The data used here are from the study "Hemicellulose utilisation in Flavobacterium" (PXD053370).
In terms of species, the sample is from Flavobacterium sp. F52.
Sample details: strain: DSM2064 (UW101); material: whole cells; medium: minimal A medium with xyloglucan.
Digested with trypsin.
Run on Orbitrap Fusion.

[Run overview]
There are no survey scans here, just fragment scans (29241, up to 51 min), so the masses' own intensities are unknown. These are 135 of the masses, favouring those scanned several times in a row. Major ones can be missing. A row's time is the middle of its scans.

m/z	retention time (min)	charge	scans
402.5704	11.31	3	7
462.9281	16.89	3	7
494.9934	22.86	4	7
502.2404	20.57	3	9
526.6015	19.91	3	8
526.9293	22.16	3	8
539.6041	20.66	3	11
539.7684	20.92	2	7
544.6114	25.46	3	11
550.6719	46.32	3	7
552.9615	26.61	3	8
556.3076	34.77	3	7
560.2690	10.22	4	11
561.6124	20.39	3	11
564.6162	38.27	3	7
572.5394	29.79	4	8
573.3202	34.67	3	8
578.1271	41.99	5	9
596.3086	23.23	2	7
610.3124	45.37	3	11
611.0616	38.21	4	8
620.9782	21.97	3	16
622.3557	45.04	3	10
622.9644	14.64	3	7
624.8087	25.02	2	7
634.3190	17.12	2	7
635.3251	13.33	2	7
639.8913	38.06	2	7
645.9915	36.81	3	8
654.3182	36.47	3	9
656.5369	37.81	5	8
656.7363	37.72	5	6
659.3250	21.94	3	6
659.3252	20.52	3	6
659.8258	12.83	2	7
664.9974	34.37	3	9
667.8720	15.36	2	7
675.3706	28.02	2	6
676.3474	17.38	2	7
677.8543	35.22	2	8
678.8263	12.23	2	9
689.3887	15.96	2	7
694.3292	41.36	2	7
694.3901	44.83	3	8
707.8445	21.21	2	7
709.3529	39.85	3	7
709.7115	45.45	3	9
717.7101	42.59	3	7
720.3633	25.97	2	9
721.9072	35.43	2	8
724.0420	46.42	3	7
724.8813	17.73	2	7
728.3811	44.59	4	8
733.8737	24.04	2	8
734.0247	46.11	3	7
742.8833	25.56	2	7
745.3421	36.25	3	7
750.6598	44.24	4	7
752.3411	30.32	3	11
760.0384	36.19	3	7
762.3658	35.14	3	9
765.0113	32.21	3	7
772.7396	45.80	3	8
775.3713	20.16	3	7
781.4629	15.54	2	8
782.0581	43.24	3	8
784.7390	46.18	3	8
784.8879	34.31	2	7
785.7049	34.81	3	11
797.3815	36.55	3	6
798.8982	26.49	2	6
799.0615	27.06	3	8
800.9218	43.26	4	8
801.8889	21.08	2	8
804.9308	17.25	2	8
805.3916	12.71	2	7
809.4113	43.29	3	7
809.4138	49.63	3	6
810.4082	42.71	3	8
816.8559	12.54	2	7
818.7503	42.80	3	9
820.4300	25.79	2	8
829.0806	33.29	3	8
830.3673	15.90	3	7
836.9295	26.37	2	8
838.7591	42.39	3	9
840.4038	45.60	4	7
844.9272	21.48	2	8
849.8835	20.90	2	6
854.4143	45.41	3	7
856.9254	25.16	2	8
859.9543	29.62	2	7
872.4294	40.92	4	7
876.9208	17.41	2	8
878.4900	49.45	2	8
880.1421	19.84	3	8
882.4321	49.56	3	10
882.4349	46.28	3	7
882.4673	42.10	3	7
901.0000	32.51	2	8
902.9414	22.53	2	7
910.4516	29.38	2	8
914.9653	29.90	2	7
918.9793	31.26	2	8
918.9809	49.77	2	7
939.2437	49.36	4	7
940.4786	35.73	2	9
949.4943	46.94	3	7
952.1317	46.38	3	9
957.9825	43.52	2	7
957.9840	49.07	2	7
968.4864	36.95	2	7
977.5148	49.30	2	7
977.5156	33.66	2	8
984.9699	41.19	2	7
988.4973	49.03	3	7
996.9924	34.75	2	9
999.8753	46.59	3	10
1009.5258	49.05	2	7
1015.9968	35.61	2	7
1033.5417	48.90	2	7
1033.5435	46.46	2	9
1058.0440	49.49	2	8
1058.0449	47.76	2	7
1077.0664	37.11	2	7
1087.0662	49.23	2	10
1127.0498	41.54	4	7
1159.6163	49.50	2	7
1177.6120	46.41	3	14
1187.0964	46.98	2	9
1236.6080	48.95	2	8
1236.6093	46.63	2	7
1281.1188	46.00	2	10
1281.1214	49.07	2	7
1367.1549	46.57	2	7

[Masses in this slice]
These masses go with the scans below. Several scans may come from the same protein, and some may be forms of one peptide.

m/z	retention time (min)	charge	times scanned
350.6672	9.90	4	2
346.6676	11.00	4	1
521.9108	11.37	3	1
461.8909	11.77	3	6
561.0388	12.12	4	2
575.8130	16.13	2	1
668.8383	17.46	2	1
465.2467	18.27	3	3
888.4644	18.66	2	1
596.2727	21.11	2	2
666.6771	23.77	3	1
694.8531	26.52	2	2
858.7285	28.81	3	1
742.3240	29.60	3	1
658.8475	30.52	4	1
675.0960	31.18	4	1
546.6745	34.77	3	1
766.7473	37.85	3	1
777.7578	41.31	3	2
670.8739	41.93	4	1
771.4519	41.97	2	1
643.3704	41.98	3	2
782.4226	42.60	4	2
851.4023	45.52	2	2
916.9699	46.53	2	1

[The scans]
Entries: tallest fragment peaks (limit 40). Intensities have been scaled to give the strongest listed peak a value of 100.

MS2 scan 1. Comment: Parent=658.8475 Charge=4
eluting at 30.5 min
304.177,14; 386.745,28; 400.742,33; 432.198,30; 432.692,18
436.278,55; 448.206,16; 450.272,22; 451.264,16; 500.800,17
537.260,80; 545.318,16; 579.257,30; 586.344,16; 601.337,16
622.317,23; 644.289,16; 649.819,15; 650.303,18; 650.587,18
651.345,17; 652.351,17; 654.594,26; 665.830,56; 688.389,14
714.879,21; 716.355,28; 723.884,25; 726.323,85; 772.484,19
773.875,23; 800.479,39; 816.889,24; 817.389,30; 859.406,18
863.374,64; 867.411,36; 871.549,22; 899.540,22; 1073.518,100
Peak identities:
  448.206 y4
  579.257 y5
  726.323 y6
  863.374 y7
  432.198 y7++
  1073.518 y9
  537.260 y9++
  622.317 y11++
  665.830 y12++
  716.355 y13++
  816.889 y15++
  867.411 y16++
  304.177 b2
  586.344 b5
  800.479 b7
  400.742 b7++
  899.540 b8
  450.272 b8++
  500.800 b9++
  601.337 b11++
  723.884 b14++
  714.879 b14-H2O++
  772.484 a7
  871.549 a8
  654.594 parent-NH3++++
  817.389 y15++ isotope
Best hit: FRKPGTLVTSNTSGIPIHFMSEGR [confident]
Protein: 3-hydroxyacyl-CoA dehydrogenase (NU08_0372, A0A444W4Y8, Flavobacterium anhuiense)

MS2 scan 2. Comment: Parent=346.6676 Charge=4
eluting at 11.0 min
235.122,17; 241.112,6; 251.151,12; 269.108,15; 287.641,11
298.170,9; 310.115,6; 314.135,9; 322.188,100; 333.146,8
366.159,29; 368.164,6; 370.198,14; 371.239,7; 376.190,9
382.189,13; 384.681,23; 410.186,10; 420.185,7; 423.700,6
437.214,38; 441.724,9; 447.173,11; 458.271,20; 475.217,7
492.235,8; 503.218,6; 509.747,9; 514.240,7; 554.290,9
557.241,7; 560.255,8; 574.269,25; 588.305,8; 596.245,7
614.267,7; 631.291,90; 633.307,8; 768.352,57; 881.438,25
Peak identities:
  322.188 y2
  437.214 y3
  574.269 y4
  287.641 y4++
  631.291 y5
  768.352 y6
  384.681 y6++
  881.438 y7
  509.747 y8++
  235.122 b2
  366.159 b3
  503.218 b4
  420.185 y3-NH3
  557.241 y4-NH3
  614.267 y5-NH3
  241.112 int. MH-CO
  251.151 int. HL
  269.108 int. MH
  310.115 int. GHD
  382.189 int. MHL
  447.173 int. HGHD
Best hit: HPMHLHGHDFR [confident]
Protein: Copper-resistance protein, CopA family (SAMN02927916_3768, A0ABY0M0C3, Flavobacterium anhuiense)

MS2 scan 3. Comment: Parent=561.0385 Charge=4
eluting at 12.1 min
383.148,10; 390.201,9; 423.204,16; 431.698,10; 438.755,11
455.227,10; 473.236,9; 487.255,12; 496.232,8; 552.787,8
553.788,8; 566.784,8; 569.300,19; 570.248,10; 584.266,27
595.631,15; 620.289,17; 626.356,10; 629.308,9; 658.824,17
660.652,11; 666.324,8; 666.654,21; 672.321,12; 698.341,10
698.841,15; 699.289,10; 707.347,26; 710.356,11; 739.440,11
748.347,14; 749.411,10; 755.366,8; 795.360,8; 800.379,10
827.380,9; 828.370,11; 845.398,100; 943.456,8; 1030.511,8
Peak identities:
  390.201 y3
  620.289 y5
  748.347 y6
  845.398 y7
  423.204 y7++
  487.255 y8++
  1030.511 y9
  658.824 y12++
  707.347 y13++
  800.379 y15++
  595.631 y17+++
  943.456 y18++
  629.308 y18+++
  672.321 y19+++
  827.380 y7-H2O
  828.370 y7-NH3
  698.341 y13-H2O++
  698.841 y13-NH3++
  569.300 int. PNATGK
  570.248 int. PQTEN
  699.289 int. PQTENE
Best hit: LIETGKGEPNATGKPQTENEK [confident]

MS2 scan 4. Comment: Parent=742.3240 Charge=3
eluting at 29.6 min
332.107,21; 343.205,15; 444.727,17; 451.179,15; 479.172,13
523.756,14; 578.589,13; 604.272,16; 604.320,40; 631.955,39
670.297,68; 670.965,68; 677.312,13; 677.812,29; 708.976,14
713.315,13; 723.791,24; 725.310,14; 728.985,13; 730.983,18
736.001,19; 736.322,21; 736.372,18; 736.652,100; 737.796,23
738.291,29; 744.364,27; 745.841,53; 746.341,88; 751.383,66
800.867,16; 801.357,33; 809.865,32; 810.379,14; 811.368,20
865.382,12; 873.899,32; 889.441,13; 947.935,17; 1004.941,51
Peak identities:
  343.205 y3
  604.320 y5
  751.383 y6
  444.727 y7++
  523.756 y9++
  677.312 y11++
  745.841 y12++
  809.865 y13++
  873.899 y14++
  631.955 y15+++
  1004.941 y16++
  670.297 y16+++
  713.315 y17+++
  332.107 b3
  479.172 b4
  737.796 b12++
  800.867 y13-H2O++
  801.357 y13-NH3++
  865.382 y14-NH3++
  451.179 a4
  736.322 parent-H2O+++
  736.652 parent-NH3+++
  738.291 b12++ isotope
  746.341 y12++ isotope
Best hit: SEDFQQHFC(+57.02)GTHFFNPAR [confident]
Protein: 3-hydroxyacyl-CoA dehydrogenase (NU08_0372, A0A444W4Y8, Flavobacterium anhuiense)

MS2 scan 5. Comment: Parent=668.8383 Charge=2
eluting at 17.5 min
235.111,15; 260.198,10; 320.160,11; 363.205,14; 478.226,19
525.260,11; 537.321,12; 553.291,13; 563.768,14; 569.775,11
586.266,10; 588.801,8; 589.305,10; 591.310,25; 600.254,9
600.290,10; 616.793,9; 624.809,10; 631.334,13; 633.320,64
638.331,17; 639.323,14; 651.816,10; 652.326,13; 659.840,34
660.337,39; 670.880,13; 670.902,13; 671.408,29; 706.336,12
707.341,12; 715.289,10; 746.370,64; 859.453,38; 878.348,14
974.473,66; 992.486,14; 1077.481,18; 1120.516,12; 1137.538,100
Peak identities:
  260.198 y2
  631.334 y5
  746.370 y6
  859.453 y7
  974.473 y8
  1137.538 y9
  633.320 y10++
  363.205 b3
  478.226 b4
  591.310 b5
  706.336 b6
  1077.481 b9
  1120.516 y9-NH3
  624.809 y10-NH3++
  659.840 parent-H2O++
  660.337 parent-NH3++
Best hit: AKYDLDQNEIK [confident]
Protein: Peptidyl-dipeptidase Dcp (SAMN02927916_0312, A0ABY0L576, Flavobacterium anhuiense)

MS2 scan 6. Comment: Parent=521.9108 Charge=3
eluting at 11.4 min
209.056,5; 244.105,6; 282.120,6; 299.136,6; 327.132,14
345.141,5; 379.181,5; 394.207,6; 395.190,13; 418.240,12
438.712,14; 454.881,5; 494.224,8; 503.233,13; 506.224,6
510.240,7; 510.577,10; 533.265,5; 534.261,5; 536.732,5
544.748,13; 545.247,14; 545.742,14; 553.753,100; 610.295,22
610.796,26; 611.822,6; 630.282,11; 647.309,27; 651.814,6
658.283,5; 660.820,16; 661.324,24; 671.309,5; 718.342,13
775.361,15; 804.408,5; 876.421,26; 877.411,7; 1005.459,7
Peak identities:
  418.240 y3
  533.265 y4
  647.309 y5
  775.361 y6
  876.421 y7
  438.712 y7++
  1005.459 y8
  503.233 y8++
  553.753 y9++
  610.295 y10++
  660.820 y11++
  345.141 b3
  630.282 y5-NH3
  379.181 y6-H2O++
  494.224 y8-H2O++
  544.748 y9-H2O++
  545.247 y9-NH3++
  651.814 y11-H2O++
  327.132 b3-H2O
  610.796 y10++ isotope
  661.324 y11++ isotope
Best hit: ENTLTETQNDDRK [confident]

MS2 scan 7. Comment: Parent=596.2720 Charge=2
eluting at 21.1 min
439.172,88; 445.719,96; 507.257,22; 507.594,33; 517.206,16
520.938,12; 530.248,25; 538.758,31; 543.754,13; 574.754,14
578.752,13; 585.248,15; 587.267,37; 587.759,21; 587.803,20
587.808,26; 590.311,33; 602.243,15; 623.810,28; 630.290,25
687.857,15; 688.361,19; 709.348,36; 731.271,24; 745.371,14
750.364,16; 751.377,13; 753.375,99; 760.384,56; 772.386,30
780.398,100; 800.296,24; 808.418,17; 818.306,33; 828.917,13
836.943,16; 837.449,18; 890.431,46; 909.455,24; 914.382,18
Peak identities:
  590.311 y5
  753.375 y6
  890.431 y7
  445.719 y7++
  538.758 y8++
  439.172 b3
  731.271 b5
  818.306 b6
  530.248 y8-NH3++
  800.296 b6-H2O
  587.267 parent-H2O++
  587.759 parent-NH3++
Best hit: DWHYESLNK [confident]

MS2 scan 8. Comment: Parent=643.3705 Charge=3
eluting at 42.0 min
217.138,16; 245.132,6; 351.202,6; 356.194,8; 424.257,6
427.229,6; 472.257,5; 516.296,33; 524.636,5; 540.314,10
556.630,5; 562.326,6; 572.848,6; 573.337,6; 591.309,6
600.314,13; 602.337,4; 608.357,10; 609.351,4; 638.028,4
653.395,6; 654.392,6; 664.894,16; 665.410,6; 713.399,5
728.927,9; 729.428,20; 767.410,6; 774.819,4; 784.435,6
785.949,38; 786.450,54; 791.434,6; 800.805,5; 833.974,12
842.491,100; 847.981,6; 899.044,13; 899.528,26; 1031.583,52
Peak identities:
  351.202 y3
  1031.583 y9
  516.296 y9++
  608.357 y11++
  664.894 y12++
  728.927 y13++
  785.949 y14++
  842.491 y15++
  245.132 b2
  472.257 b4
  600.314 b5
  713.399 b6
  784.435 b7
  833.974 y15-NH3++
  767.410 b7-NH3
  217.138 a2
  356.194 int. INQ
  427.229 int. NQIA
  786.450 y14++ isotope
Best hit: MIINQIAIPDKLNLFGK [confident]

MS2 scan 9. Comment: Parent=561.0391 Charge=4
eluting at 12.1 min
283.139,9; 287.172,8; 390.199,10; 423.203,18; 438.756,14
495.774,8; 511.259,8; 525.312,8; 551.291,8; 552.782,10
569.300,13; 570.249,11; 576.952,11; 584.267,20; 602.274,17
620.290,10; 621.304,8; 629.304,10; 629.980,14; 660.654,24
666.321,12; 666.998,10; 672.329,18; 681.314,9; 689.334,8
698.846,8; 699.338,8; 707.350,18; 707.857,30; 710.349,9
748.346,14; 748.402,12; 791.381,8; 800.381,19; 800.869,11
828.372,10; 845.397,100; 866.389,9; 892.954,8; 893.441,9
The same precursor as scan 3 and at about the same time. Shared peaks include scan 3's y5, y6, y7, y7++, y13++, y15++, y18+++ and y19+++.
Peak identities:
  390.199 y3
  620.290 y5
  748.346 y6
  845.397 y7
  423.203 y7++
  707.350 y13++
  800.381 y15++
  892.954 y17++
  629.304 y18+++
  672.329 y19+++
  602.274 y5-H2O
  828.372 y7-NH3
  698.846 y13-NH3++
  791.381 y15-H2O++
  283.139 int. PNA
  287.172 int. TGK
  569.300 int. PNATGK
  570.249 int. PQTEN
  707.857 y13++ isotope
Best hit: LIETGKGEPNATGKPQTENEK [probable]

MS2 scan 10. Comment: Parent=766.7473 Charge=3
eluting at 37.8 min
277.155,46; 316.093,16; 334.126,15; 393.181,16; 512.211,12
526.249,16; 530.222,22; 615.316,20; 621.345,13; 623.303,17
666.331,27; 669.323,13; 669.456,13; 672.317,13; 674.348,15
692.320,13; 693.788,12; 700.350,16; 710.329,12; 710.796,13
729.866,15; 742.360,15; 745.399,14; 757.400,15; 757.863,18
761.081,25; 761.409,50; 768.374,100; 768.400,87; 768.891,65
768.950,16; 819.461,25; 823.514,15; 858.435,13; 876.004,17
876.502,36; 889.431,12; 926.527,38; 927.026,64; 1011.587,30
Peak identities:
  823.514 y8
  819.461 y15++
  876.004 y16++
  926.527 y17++
  1011.587 y19++
  316.093 b3-H2O
  530.222 b5-H2O
  757.863 b14-H2O++
  761.081 parent-NH3+++
  761.409 parent-NH3+++ isotope
  927.026 y17++ isotope
Best hit: EM(+15.99)GLTIEEVDKLTGPVIGRPK [probable]
Protein: 3-hydroxyacyl-CoA dehydrogenase (NU08_0372, A0A444W4Y8, Flavobacterium anhuiense)

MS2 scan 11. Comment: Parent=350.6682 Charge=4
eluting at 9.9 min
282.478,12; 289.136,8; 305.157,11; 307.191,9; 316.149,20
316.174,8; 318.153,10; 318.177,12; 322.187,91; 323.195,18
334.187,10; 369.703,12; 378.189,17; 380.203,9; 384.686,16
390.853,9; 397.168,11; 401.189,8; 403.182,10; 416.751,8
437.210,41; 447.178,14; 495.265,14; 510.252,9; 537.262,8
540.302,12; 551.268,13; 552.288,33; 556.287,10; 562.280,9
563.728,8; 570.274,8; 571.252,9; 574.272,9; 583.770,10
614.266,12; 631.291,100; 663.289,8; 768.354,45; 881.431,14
Against scan 2, the neutral mass is about 16.00 Da heavier. Recurring here: scan 2's y2, y3, y4, y5, y6, y6++ and y7.
Peak identities:
  322.187 y2
  437.210 y3
  574.272 y4
  631.291 y5
  316.149 y5++
  768.354 y6
  384.686 y6++
  881.431 y7
  305.157 y2-NH3
  614.266 y5-NH3
  318.153 b3-CH4SO
Best hit: HPM(+15.99)HLHGHDFR [probable]
Protein: Copper-resistance protein, CopA family (SAMN02927916_3768, A0ABY0M0C3, Flavobacterium anhuiense)

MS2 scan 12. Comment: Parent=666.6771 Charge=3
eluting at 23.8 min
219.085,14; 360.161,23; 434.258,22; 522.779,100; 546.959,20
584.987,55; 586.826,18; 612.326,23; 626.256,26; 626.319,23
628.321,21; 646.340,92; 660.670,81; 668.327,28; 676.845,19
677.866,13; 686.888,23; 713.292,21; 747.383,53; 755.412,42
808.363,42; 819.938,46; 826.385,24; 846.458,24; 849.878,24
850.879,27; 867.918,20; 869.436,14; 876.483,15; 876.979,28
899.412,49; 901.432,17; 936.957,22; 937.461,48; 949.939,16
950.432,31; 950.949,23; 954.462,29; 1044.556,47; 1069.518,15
Peak identities:
  434.258 y4
  646.340 y6
  747.383 y7
  846.458 y8
  1044.556 y10
  522.779 y10++
  586.826 y11++
  686.888 y13++
  755.412 y14++
  819.938 y15++
  546.959 y15+++
  876.483 y16++
  360.161 b3
  626.256 b5
  713.292 b6
  826.385 b7
  954.462 b8
  626.319 b11++
  676.845 b12++
  628.321 y6-H2O
  808.363 b7-H2O
  937.461 b8-NH3
  668.327 b12-NH3++
  867.918 b16-H2O++
  660.670 parent-H2O+++
  876.979 y16++ isotope
Best hit: DMIEHSLKPTVTPDTSVK [confident]

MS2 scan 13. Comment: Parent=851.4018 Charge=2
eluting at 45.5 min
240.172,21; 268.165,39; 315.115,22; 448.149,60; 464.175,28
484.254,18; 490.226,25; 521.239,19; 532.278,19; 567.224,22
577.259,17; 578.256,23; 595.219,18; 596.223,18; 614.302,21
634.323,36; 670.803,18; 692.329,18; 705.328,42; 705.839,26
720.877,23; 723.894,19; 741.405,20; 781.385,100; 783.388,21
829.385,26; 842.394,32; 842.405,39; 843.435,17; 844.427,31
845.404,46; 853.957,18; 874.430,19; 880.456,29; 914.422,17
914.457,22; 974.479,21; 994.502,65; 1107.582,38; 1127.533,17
Peak identities:
  521.239 y4
  634.323 y5
  781.385 y6
  880.456 y7
  994.502 y8
  1107.582 y9
  448.149 b4
  595.219 b5
  315.115 b3-H2O
  567.224 a5
  842.394 parent-H2O++
  464.175 int. SNDF
  490.226 int. NDFL
Best hit: MSNDFLNVFLNEMK [confident]

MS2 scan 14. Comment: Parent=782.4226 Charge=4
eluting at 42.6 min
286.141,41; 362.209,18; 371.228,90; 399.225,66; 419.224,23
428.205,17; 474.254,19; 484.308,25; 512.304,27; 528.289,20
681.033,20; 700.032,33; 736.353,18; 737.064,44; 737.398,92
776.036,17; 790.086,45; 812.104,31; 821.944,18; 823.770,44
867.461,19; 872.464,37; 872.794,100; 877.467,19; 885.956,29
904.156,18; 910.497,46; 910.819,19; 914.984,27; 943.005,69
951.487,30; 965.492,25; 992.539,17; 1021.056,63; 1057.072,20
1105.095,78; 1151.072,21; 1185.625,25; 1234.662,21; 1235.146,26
Peak identities:
  965.492 y8
  943.005 y17++
  992.539 y18++
  1021.056 y19++
  681.033 y19+++
  1105.095 y21++
  737.064 y21+++
  1234.662 y24++
  872.464 y25+++
  286.141 b3
  399.225 b4
  512.304 b5
  474.254 y8-H2O++
  371.228 a4
  484.308 a5
  362.209 int. IFT
  737.398 y21+++ isotope
  872.794 y25+++ isotope
Best hit: IGDIIFTGTPAGVGPVKPNDVLEGFLEDKK [probable]

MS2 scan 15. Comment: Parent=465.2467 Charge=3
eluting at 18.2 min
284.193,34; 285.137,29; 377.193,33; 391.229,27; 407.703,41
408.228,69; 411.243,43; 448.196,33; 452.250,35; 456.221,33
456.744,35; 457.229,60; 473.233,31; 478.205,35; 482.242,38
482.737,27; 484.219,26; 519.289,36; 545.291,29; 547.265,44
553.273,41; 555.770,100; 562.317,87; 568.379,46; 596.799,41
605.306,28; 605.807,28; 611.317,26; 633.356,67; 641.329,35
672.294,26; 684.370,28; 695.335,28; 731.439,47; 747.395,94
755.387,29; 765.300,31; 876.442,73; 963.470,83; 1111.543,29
Peak identities:
  562.317 y5
  633.356 y6
  747.395 y7
  876.442 y8
  963.470 y9
  482.242 y9++
  555.770 y10++
  605.306 y11++
  284.193 b3
  545.291 y5-NH3
  473.233 y9-H2O++
  547.265 y10-NH3++
  596.799 y11-NH3++
  605.807 y11++ isotope
Best hit: IAVFSENADTAKK [confident]

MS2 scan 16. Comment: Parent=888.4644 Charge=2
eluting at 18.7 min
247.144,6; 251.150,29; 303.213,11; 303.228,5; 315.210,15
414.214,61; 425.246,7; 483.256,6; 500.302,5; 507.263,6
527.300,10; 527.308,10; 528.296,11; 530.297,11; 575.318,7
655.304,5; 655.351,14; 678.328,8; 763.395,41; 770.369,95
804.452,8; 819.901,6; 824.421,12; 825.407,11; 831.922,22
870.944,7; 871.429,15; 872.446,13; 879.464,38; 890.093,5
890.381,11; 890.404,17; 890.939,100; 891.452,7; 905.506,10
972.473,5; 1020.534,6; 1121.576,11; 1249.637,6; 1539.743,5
Peak identities:
  303.213 y2
  804.452 y7
  905.506 y8
  1020.534 y9
  1121.576 y10
  1249.637 y11
  763.395 y13++
  831.922 y14++
  251.150 b2
  414.214 b3
  527.300 b4
  655.351 b5
  871.429 b7
  972.473 b8
  879.464 parent-H2O++
Best hit: LHYIQTDTTATLDRK [confident]

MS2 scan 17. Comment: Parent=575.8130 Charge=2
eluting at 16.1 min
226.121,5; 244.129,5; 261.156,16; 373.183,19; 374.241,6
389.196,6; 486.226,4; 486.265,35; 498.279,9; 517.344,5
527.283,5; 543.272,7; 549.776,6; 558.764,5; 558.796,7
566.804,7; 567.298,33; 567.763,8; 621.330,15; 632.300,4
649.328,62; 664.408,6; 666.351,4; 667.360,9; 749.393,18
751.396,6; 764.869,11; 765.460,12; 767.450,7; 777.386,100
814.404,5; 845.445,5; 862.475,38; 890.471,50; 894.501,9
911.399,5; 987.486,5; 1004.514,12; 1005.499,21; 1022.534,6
Peak identities:
  261.156 y2
  374.241 y3
  373.183 b3
  486.265 b4
  649.328 b5
  777.386 b6
  389.196 b6++
  890.471 b7
  1004.514 b8
  244.129 y2-NH3
  632.300 b5-NH3
  987.486 b8-NH3
  621.330 a5
  749.393 a6
  862.475 a7
  566.804 parent-H2O++
  567.298 parent-NH3++
Best hit: RTDLYQINK [confident]

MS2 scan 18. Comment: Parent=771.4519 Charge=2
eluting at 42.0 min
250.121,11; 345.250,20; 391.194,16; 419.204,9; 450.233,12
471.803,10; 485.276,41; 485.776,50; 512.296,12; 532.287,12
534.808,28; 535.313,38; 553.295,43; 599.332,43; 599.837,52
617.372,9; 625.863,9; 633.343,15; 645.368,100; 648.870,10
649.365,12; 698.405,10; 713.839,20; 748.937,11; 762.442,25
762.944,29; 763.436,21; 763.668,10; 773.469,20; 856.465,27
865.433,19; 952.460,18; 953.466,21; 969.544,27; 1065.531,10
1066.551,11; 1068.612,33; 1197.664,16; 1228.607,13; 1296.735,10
Peak identities:
  345.250 y3
  419.204 b3
  532.287 b4
  645.368 b5
  856.465 b7
  969.544 b8
  485.276 b8++
  1068.612 b9
  534.808 b9++
  1197.664 b10
  599.332 b10++
  1296.735 b11
  648.870 b11++
  698.405 b12++
  617.372 a5
  762.442 parent-H2O++
  762.944 parent-NH3++
  553.295 int. PNLVE
  599.837 b10++ isotope
Best hit: RFDLIPNLVEVVK [confident]

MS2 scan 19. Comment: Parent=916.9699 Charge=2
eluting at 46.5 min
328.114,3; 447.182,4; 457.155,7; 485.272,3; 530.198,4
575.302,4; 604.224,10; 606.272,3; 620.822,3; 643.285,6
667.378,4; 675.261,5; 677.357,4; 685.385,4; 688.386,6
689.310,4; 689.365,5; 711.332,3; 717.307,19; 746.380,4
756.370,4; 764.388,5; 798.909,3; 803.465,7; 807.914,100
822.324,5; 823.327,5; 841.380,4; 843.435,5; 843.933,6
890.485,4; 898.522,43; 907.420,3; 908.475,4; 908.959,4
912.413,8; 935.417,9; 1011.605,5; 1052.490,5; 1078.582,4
Peak identities:
  575.302 y5
  688.386 y6
  898.522 y8
  1011.605 y9
  807.914 y14++
  843.435 y15++
  675.261 b6
  822.324 b7
  935.417 b8
  798.909 y14-H2O++
  907.420 a8
  328.114 int. PDD
  457.155 int. PDDE
  604.224 int. PDDEF
  717.307 int. PDDEFL
  843.933 y15++ isotope
Best hit: FAPDDEFLPLLEDALK [probable]

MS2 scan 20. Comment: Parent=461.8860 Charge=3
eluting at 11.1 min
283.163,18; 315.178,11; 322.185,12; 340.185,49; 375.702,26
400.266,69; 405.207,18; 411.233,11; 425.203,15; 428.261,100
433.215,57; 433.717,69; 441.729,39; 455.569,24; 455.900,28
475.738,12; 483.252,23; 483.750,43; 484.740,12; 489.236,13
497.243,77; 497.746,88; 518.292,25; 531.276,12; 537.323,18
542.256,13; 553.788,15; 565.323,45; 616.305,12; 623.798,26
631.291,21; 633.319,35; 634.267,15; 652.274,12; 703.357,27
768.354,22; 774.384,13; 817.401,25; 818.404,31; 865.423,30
Same neutral mass as scan 2, at another charge and at about the same time. The peaks in common include scan 2's y2, y5 and y6.
Peak identities:
  322.185 y2
  631.291 y5
  768.354 y6
  623.798 y10++
  616.305 b5
Best hit: HPMHLHGHDFR [probable]
Protein: Copper-resistance protein, CopA family (SAMN02927916_3768, A0ABY0M0C3, Flavobacterium anhuiense)
Apparently also in the isolation window: RASLHNADQIEK (3+, m/z 461.24): b3 315.178, b4 428.261, b5 565.323, y6 703.357, y7 817.401, b8 865.423

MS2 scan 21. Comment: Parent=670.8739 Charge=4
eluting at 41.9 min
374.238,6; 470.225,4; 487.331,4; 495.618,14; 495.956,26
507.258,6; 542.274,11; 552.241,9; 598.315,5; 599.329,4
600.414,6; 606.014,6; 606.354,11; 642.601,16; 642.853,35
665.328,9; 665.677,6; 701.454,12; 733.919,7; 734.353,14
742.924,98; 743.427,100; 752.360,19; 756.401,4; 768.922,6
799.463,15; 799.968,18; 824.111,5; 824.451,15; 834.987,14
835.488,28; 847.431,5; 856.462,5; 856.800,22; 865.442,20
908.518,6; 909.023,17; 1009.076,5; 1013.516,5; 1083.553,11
Peak identities:
  374.238 y3
  600.414 y5
  701.454 y6
  742.924 y12++
  495.618 y12+++
  799.463 y13++
  834.987 y14++
  908.518 y15++
  606.014 y15+++
  824.111 y21+++
  856.462 y22+++
  642.601 y22++++
  665.328 b6
  752.360 b7
  865.442 b8
  1083.553 b10
  733.919 y12-H2O++
  734.353 b7-H2O
  847.431 b8-H2O
  470.225 int. PEKD
  552.241 int. PAGYY
  598.315 int. PEKDK
  606.354 y15+++ isotope
  642.853 y22++++ isotope
  743.427 y12++ isotope
  799.968 y13++ isotope
  835.488 y14++ isotope
Best hit: IPAGYYSLFAIPEKDKWTIIINK [confident]

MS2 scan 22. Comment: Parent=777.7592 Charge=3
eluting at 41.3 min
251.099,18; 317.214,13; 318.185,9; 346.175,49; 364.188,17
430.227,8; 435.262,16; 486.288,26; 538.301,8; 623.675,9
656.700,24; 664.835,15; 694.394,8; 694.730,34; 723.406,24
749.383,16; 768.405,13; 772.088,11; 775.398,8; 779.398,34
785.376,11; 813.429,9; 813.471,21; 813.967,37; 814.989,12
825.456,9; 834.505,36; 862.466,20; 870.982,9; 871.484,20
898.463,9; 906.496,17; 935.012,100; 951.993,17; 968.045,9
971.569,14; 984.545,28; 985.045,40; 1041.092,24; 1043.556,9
Peak identities:
  317.214 y3
  834.505 y7
  971.569 y8
  486.288 y8++
  813.471 y14++
  870.982 y15++
  906.496 y16++
  935.012 y17++
  984.545 y18++
  656.700 y18+++
  1041.092 y19++
  694.394 y19+++
  723.406 y20+++
  251.099 b2
  364.188 b3
  749.383 b14++
  1043.556 b19++
  862.466 y15-NH3++
  346.175 b3-H2O
  772.088 parent-NH3+++
  813.967 y14++ isotope
  985.045 y18++ isotope
Best hit: YSLVGADGKENLIHYIQLAVK [confident]

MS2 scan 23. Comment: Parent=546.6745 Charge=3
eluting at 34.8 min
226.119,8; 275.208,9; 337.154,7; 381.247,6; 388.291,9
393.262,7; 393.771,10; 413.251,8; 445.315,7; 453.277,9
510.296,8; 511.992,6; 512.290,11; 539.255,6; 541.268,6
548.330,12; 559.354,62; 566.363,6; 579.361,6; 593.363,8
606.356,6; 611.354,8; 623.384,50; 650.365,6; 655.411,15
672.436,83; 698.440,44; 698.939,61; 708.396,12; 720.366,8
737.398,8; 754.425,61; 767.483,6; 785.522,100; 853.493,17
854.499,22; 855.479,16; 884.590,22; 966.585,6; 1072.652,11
Peak identities:
  275.208 y2
  388.291 y3
  445.315 y4
  559.354 y5
  672.436 y6
  785.522 y7
  393.262 y7++
  884.590 y8
  1072.652 y10
  698.440 y13++
  453.277 b4
  566.363 b5
  623.384 b6
  754.425 b7
  853.493 b8
  966.585 b9
  655.411 y6-NH3
  226.119 b2-NH3
  606.356 b6-NH3
  737.398 b7-NH3
  381.247 int. PILG
  413.251 int. NGLK
  512.290 int. PILGM
  611.354 int. PILGMV
  698.939 y13++ isotope
Best hit: NKPILGMVIINGLKK [confident]
Protein: DUF2147 domain-containing protein (BB050_04309, A0AAC9D3L8, Flavobacterium anhuiense)

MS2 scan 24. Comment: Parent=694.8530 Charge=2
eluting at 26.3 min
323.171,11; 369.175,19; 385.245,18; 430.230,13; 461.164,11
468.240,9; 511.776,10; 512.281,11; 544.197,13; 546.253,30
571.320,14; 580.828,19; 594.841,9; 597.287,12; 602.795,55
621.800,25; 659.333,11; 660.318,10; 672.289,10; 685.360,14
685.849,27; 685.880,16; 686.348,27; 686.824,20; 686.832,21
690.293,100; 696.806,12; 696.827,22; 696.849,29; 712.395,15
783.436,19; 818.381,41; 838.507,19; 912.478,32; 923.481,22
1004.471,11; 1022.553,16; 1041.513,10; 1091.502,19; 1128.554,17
Peak identities:
  690.293 y6
  818.381 y7
  1004.471 y8
  1091.502 y9
  546.253 y9++
  602.795 y10++
  659.333 y11++
  385.245 b4
  571.320 b5
  621.800 b11++
  672.289 y6-H2O
  685.849 parent-H2O++
  686.348 parent-NH3++
Best hit: ALLSWKPESDDK [confident]

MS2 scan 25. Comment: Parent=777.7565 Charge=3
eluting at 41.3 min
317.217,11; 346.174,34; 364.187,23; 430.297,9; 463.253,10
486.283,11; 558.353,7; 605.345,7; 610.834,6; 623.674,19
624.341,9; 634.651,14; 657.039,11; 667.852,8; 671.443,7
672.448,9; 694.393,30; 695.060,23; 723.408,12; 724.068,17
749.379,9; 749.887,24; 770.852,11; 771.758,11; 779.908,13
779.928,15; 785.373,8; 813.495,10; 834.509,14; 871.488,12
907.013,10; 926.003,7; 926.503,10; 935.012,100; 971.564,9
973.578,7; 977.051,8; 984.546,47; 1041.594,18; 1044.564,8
Same precursor as scan 22 and at about the same time. The peaks in common include scan 22's y3, y7, y8, y8++, y17++, y18++, y19+++ and y20+++.
Peak identities:
  317.217 y3
  430.297 y4
  558.353 y5
  671.443 y6
  834.509 y7
  971.564 y8
  486.283 y8++
  935.012 y17++
  984.546 y18++
  694.393 y19+++
  723.408 y20+++
  364.187 b3
  463.253 b4
  749.379 b14++
  926.003 y17-H2O++
  926.503 y17-NH3++
  346.174 b3-H2O
  771.758 parent-H2O+++
Best hit: YSLVGADGKENLIHYIQLAVK [probable]

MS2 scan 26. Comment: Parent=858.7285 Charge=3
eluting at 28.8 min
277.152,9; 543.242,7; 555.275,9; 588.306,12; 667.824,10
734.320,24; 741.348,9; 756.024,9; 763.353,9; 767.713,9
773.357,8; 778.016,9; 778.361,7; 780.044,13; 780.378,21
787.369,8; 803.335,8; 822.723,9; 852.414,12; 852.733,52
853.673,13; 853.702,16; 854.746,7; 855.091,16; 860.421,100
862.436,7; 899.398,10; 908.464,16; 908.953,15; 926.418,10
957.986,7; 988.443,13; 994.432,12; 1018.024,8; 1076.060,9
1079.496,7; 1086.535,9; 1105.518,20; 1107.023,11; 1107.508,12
Peak identities:
  588.306 y5
  734.320 y12++
  988.443 y16++
  778.016 y19+++
  852.733 parent-H2O+++
Best hit: ELQDLENKHPEFFDEDSPTQR [unlikely] / ELQDLEDKHPEFFDENSPTQR [unlikely]

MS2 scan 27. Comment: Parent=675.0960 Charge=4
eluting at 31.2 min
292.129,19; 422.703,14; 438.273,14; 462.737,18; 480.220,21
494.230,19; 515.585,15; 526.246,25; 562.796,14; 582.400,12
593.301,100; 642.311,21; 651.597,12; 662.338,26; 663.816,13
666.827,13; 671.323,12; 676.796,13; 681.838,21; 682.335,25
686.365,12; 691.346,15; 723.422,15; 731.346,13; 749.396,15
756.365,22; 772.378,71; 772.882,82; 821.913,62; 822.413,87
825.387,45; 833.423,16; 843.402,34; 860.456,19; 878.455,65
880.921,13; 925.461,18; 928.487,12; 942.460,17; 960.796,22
Peak identities:
  438.273 y3
  772.378 y12++
  821.913 y13++
  878.455 y14++
  494.230 b5
  593.301 b6
  756.365 b7
  843.402 b8
  942.460 b9
  681.838 y11-H2O++
  682.335 y11-NH3++
  825.387 b8-H2O
  462.737 b9-H2O++
  292.129 int. YQ
  772.882 y12++ isotope
  822.413 y13++ isotope
Best hit: LHDAGVYSVLVYQETYHQGVYKK [probable]

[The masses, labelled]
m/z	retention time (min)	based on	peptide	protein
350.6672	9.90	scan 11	HPM(+15.99)HLHGHDFR	Copper-resistance protein, CopA family (A0ABY0M0C3)
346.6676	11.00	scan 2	HPMHLHGHDFR	Copper-resistance protein, CopA family (A0ABY0M0C3)
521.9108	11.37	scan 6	ENTLTETQNDDRK	-
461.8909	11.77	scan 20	HPMHLHGHDFR	Copper-resistance protein, CopA family (A0ABY0M0C3)
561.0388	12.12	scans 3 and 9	LIETGKGEPNATGKPQTENEK	-
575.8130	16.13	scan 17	RTDLYQINK	-
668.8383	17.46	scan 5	AKYDLDQNEIK	Peptidyl-dipeptidase Dcp (A0ABY0L576)
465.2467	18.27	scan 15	IAVFSENADTAKK	-
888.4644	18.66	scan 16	LHYIQTDTTATLDRK	-
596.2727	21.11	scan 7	DWHYESLNK	-
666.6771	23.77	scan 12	DMIEHSLKPTVTPDTSVK	-
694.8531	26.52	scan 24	ALLSWKPESDDK	-
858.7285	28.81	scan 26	ELQDLENKHPEFFDEDSPTQR (only a guess)	-
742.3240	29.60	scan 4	SEDFQQHFC(+57.02)GTHFFNPAR	3-hydroxyacyl-CoA dehydrogenase (A0A444W4Y8)
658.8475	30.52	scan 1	FRKPGTLVTSNTSGIPIHFMSEGR	3-hydroxyacyl-CoA dehydrogenase (A0A444W4Y8)
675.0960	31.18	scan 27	LHDAGVYSVLVYQETYHQGVYKK	-
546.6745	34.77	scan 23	NKPILGMVIINGLKK	DUF2147 domain-containing protein (A0AAC9D3L8)
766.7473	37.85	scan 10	EM(+15.99)GLTIEEVDKLTGPVIGRPK	3-hydroxyacyl-CoA dehydrogenase (A0A444W4Y8)
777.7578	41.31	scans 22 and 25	YSLVGADGKENLIHYIQLAVK	-
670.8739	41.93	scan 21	IPAGYYSLFAIPEKDKWTIIINK	-
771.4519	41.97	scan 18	RFDLIPNLVEVVK	-
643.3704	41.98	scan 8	MIINQIAIPDKLNLFGK	-
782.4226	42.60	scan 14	IGDIIFTGTPAGVGPVKPNDVLEGFLEDKK	-
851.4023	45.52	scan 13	MSNDFLNVFLNEMK	-
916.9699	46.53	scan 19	FAPDDEFLPLLEDALK	-

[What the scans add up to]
- Scans 1, 4 and 10: 3 peptides of 3-hydroxyacyl-CoA dehydrogenase (NU08_0372, A0A444W4Y8, Flavobacterium anhuiense). These scans cover residues 125-166 and 227-247 of its 796 residues.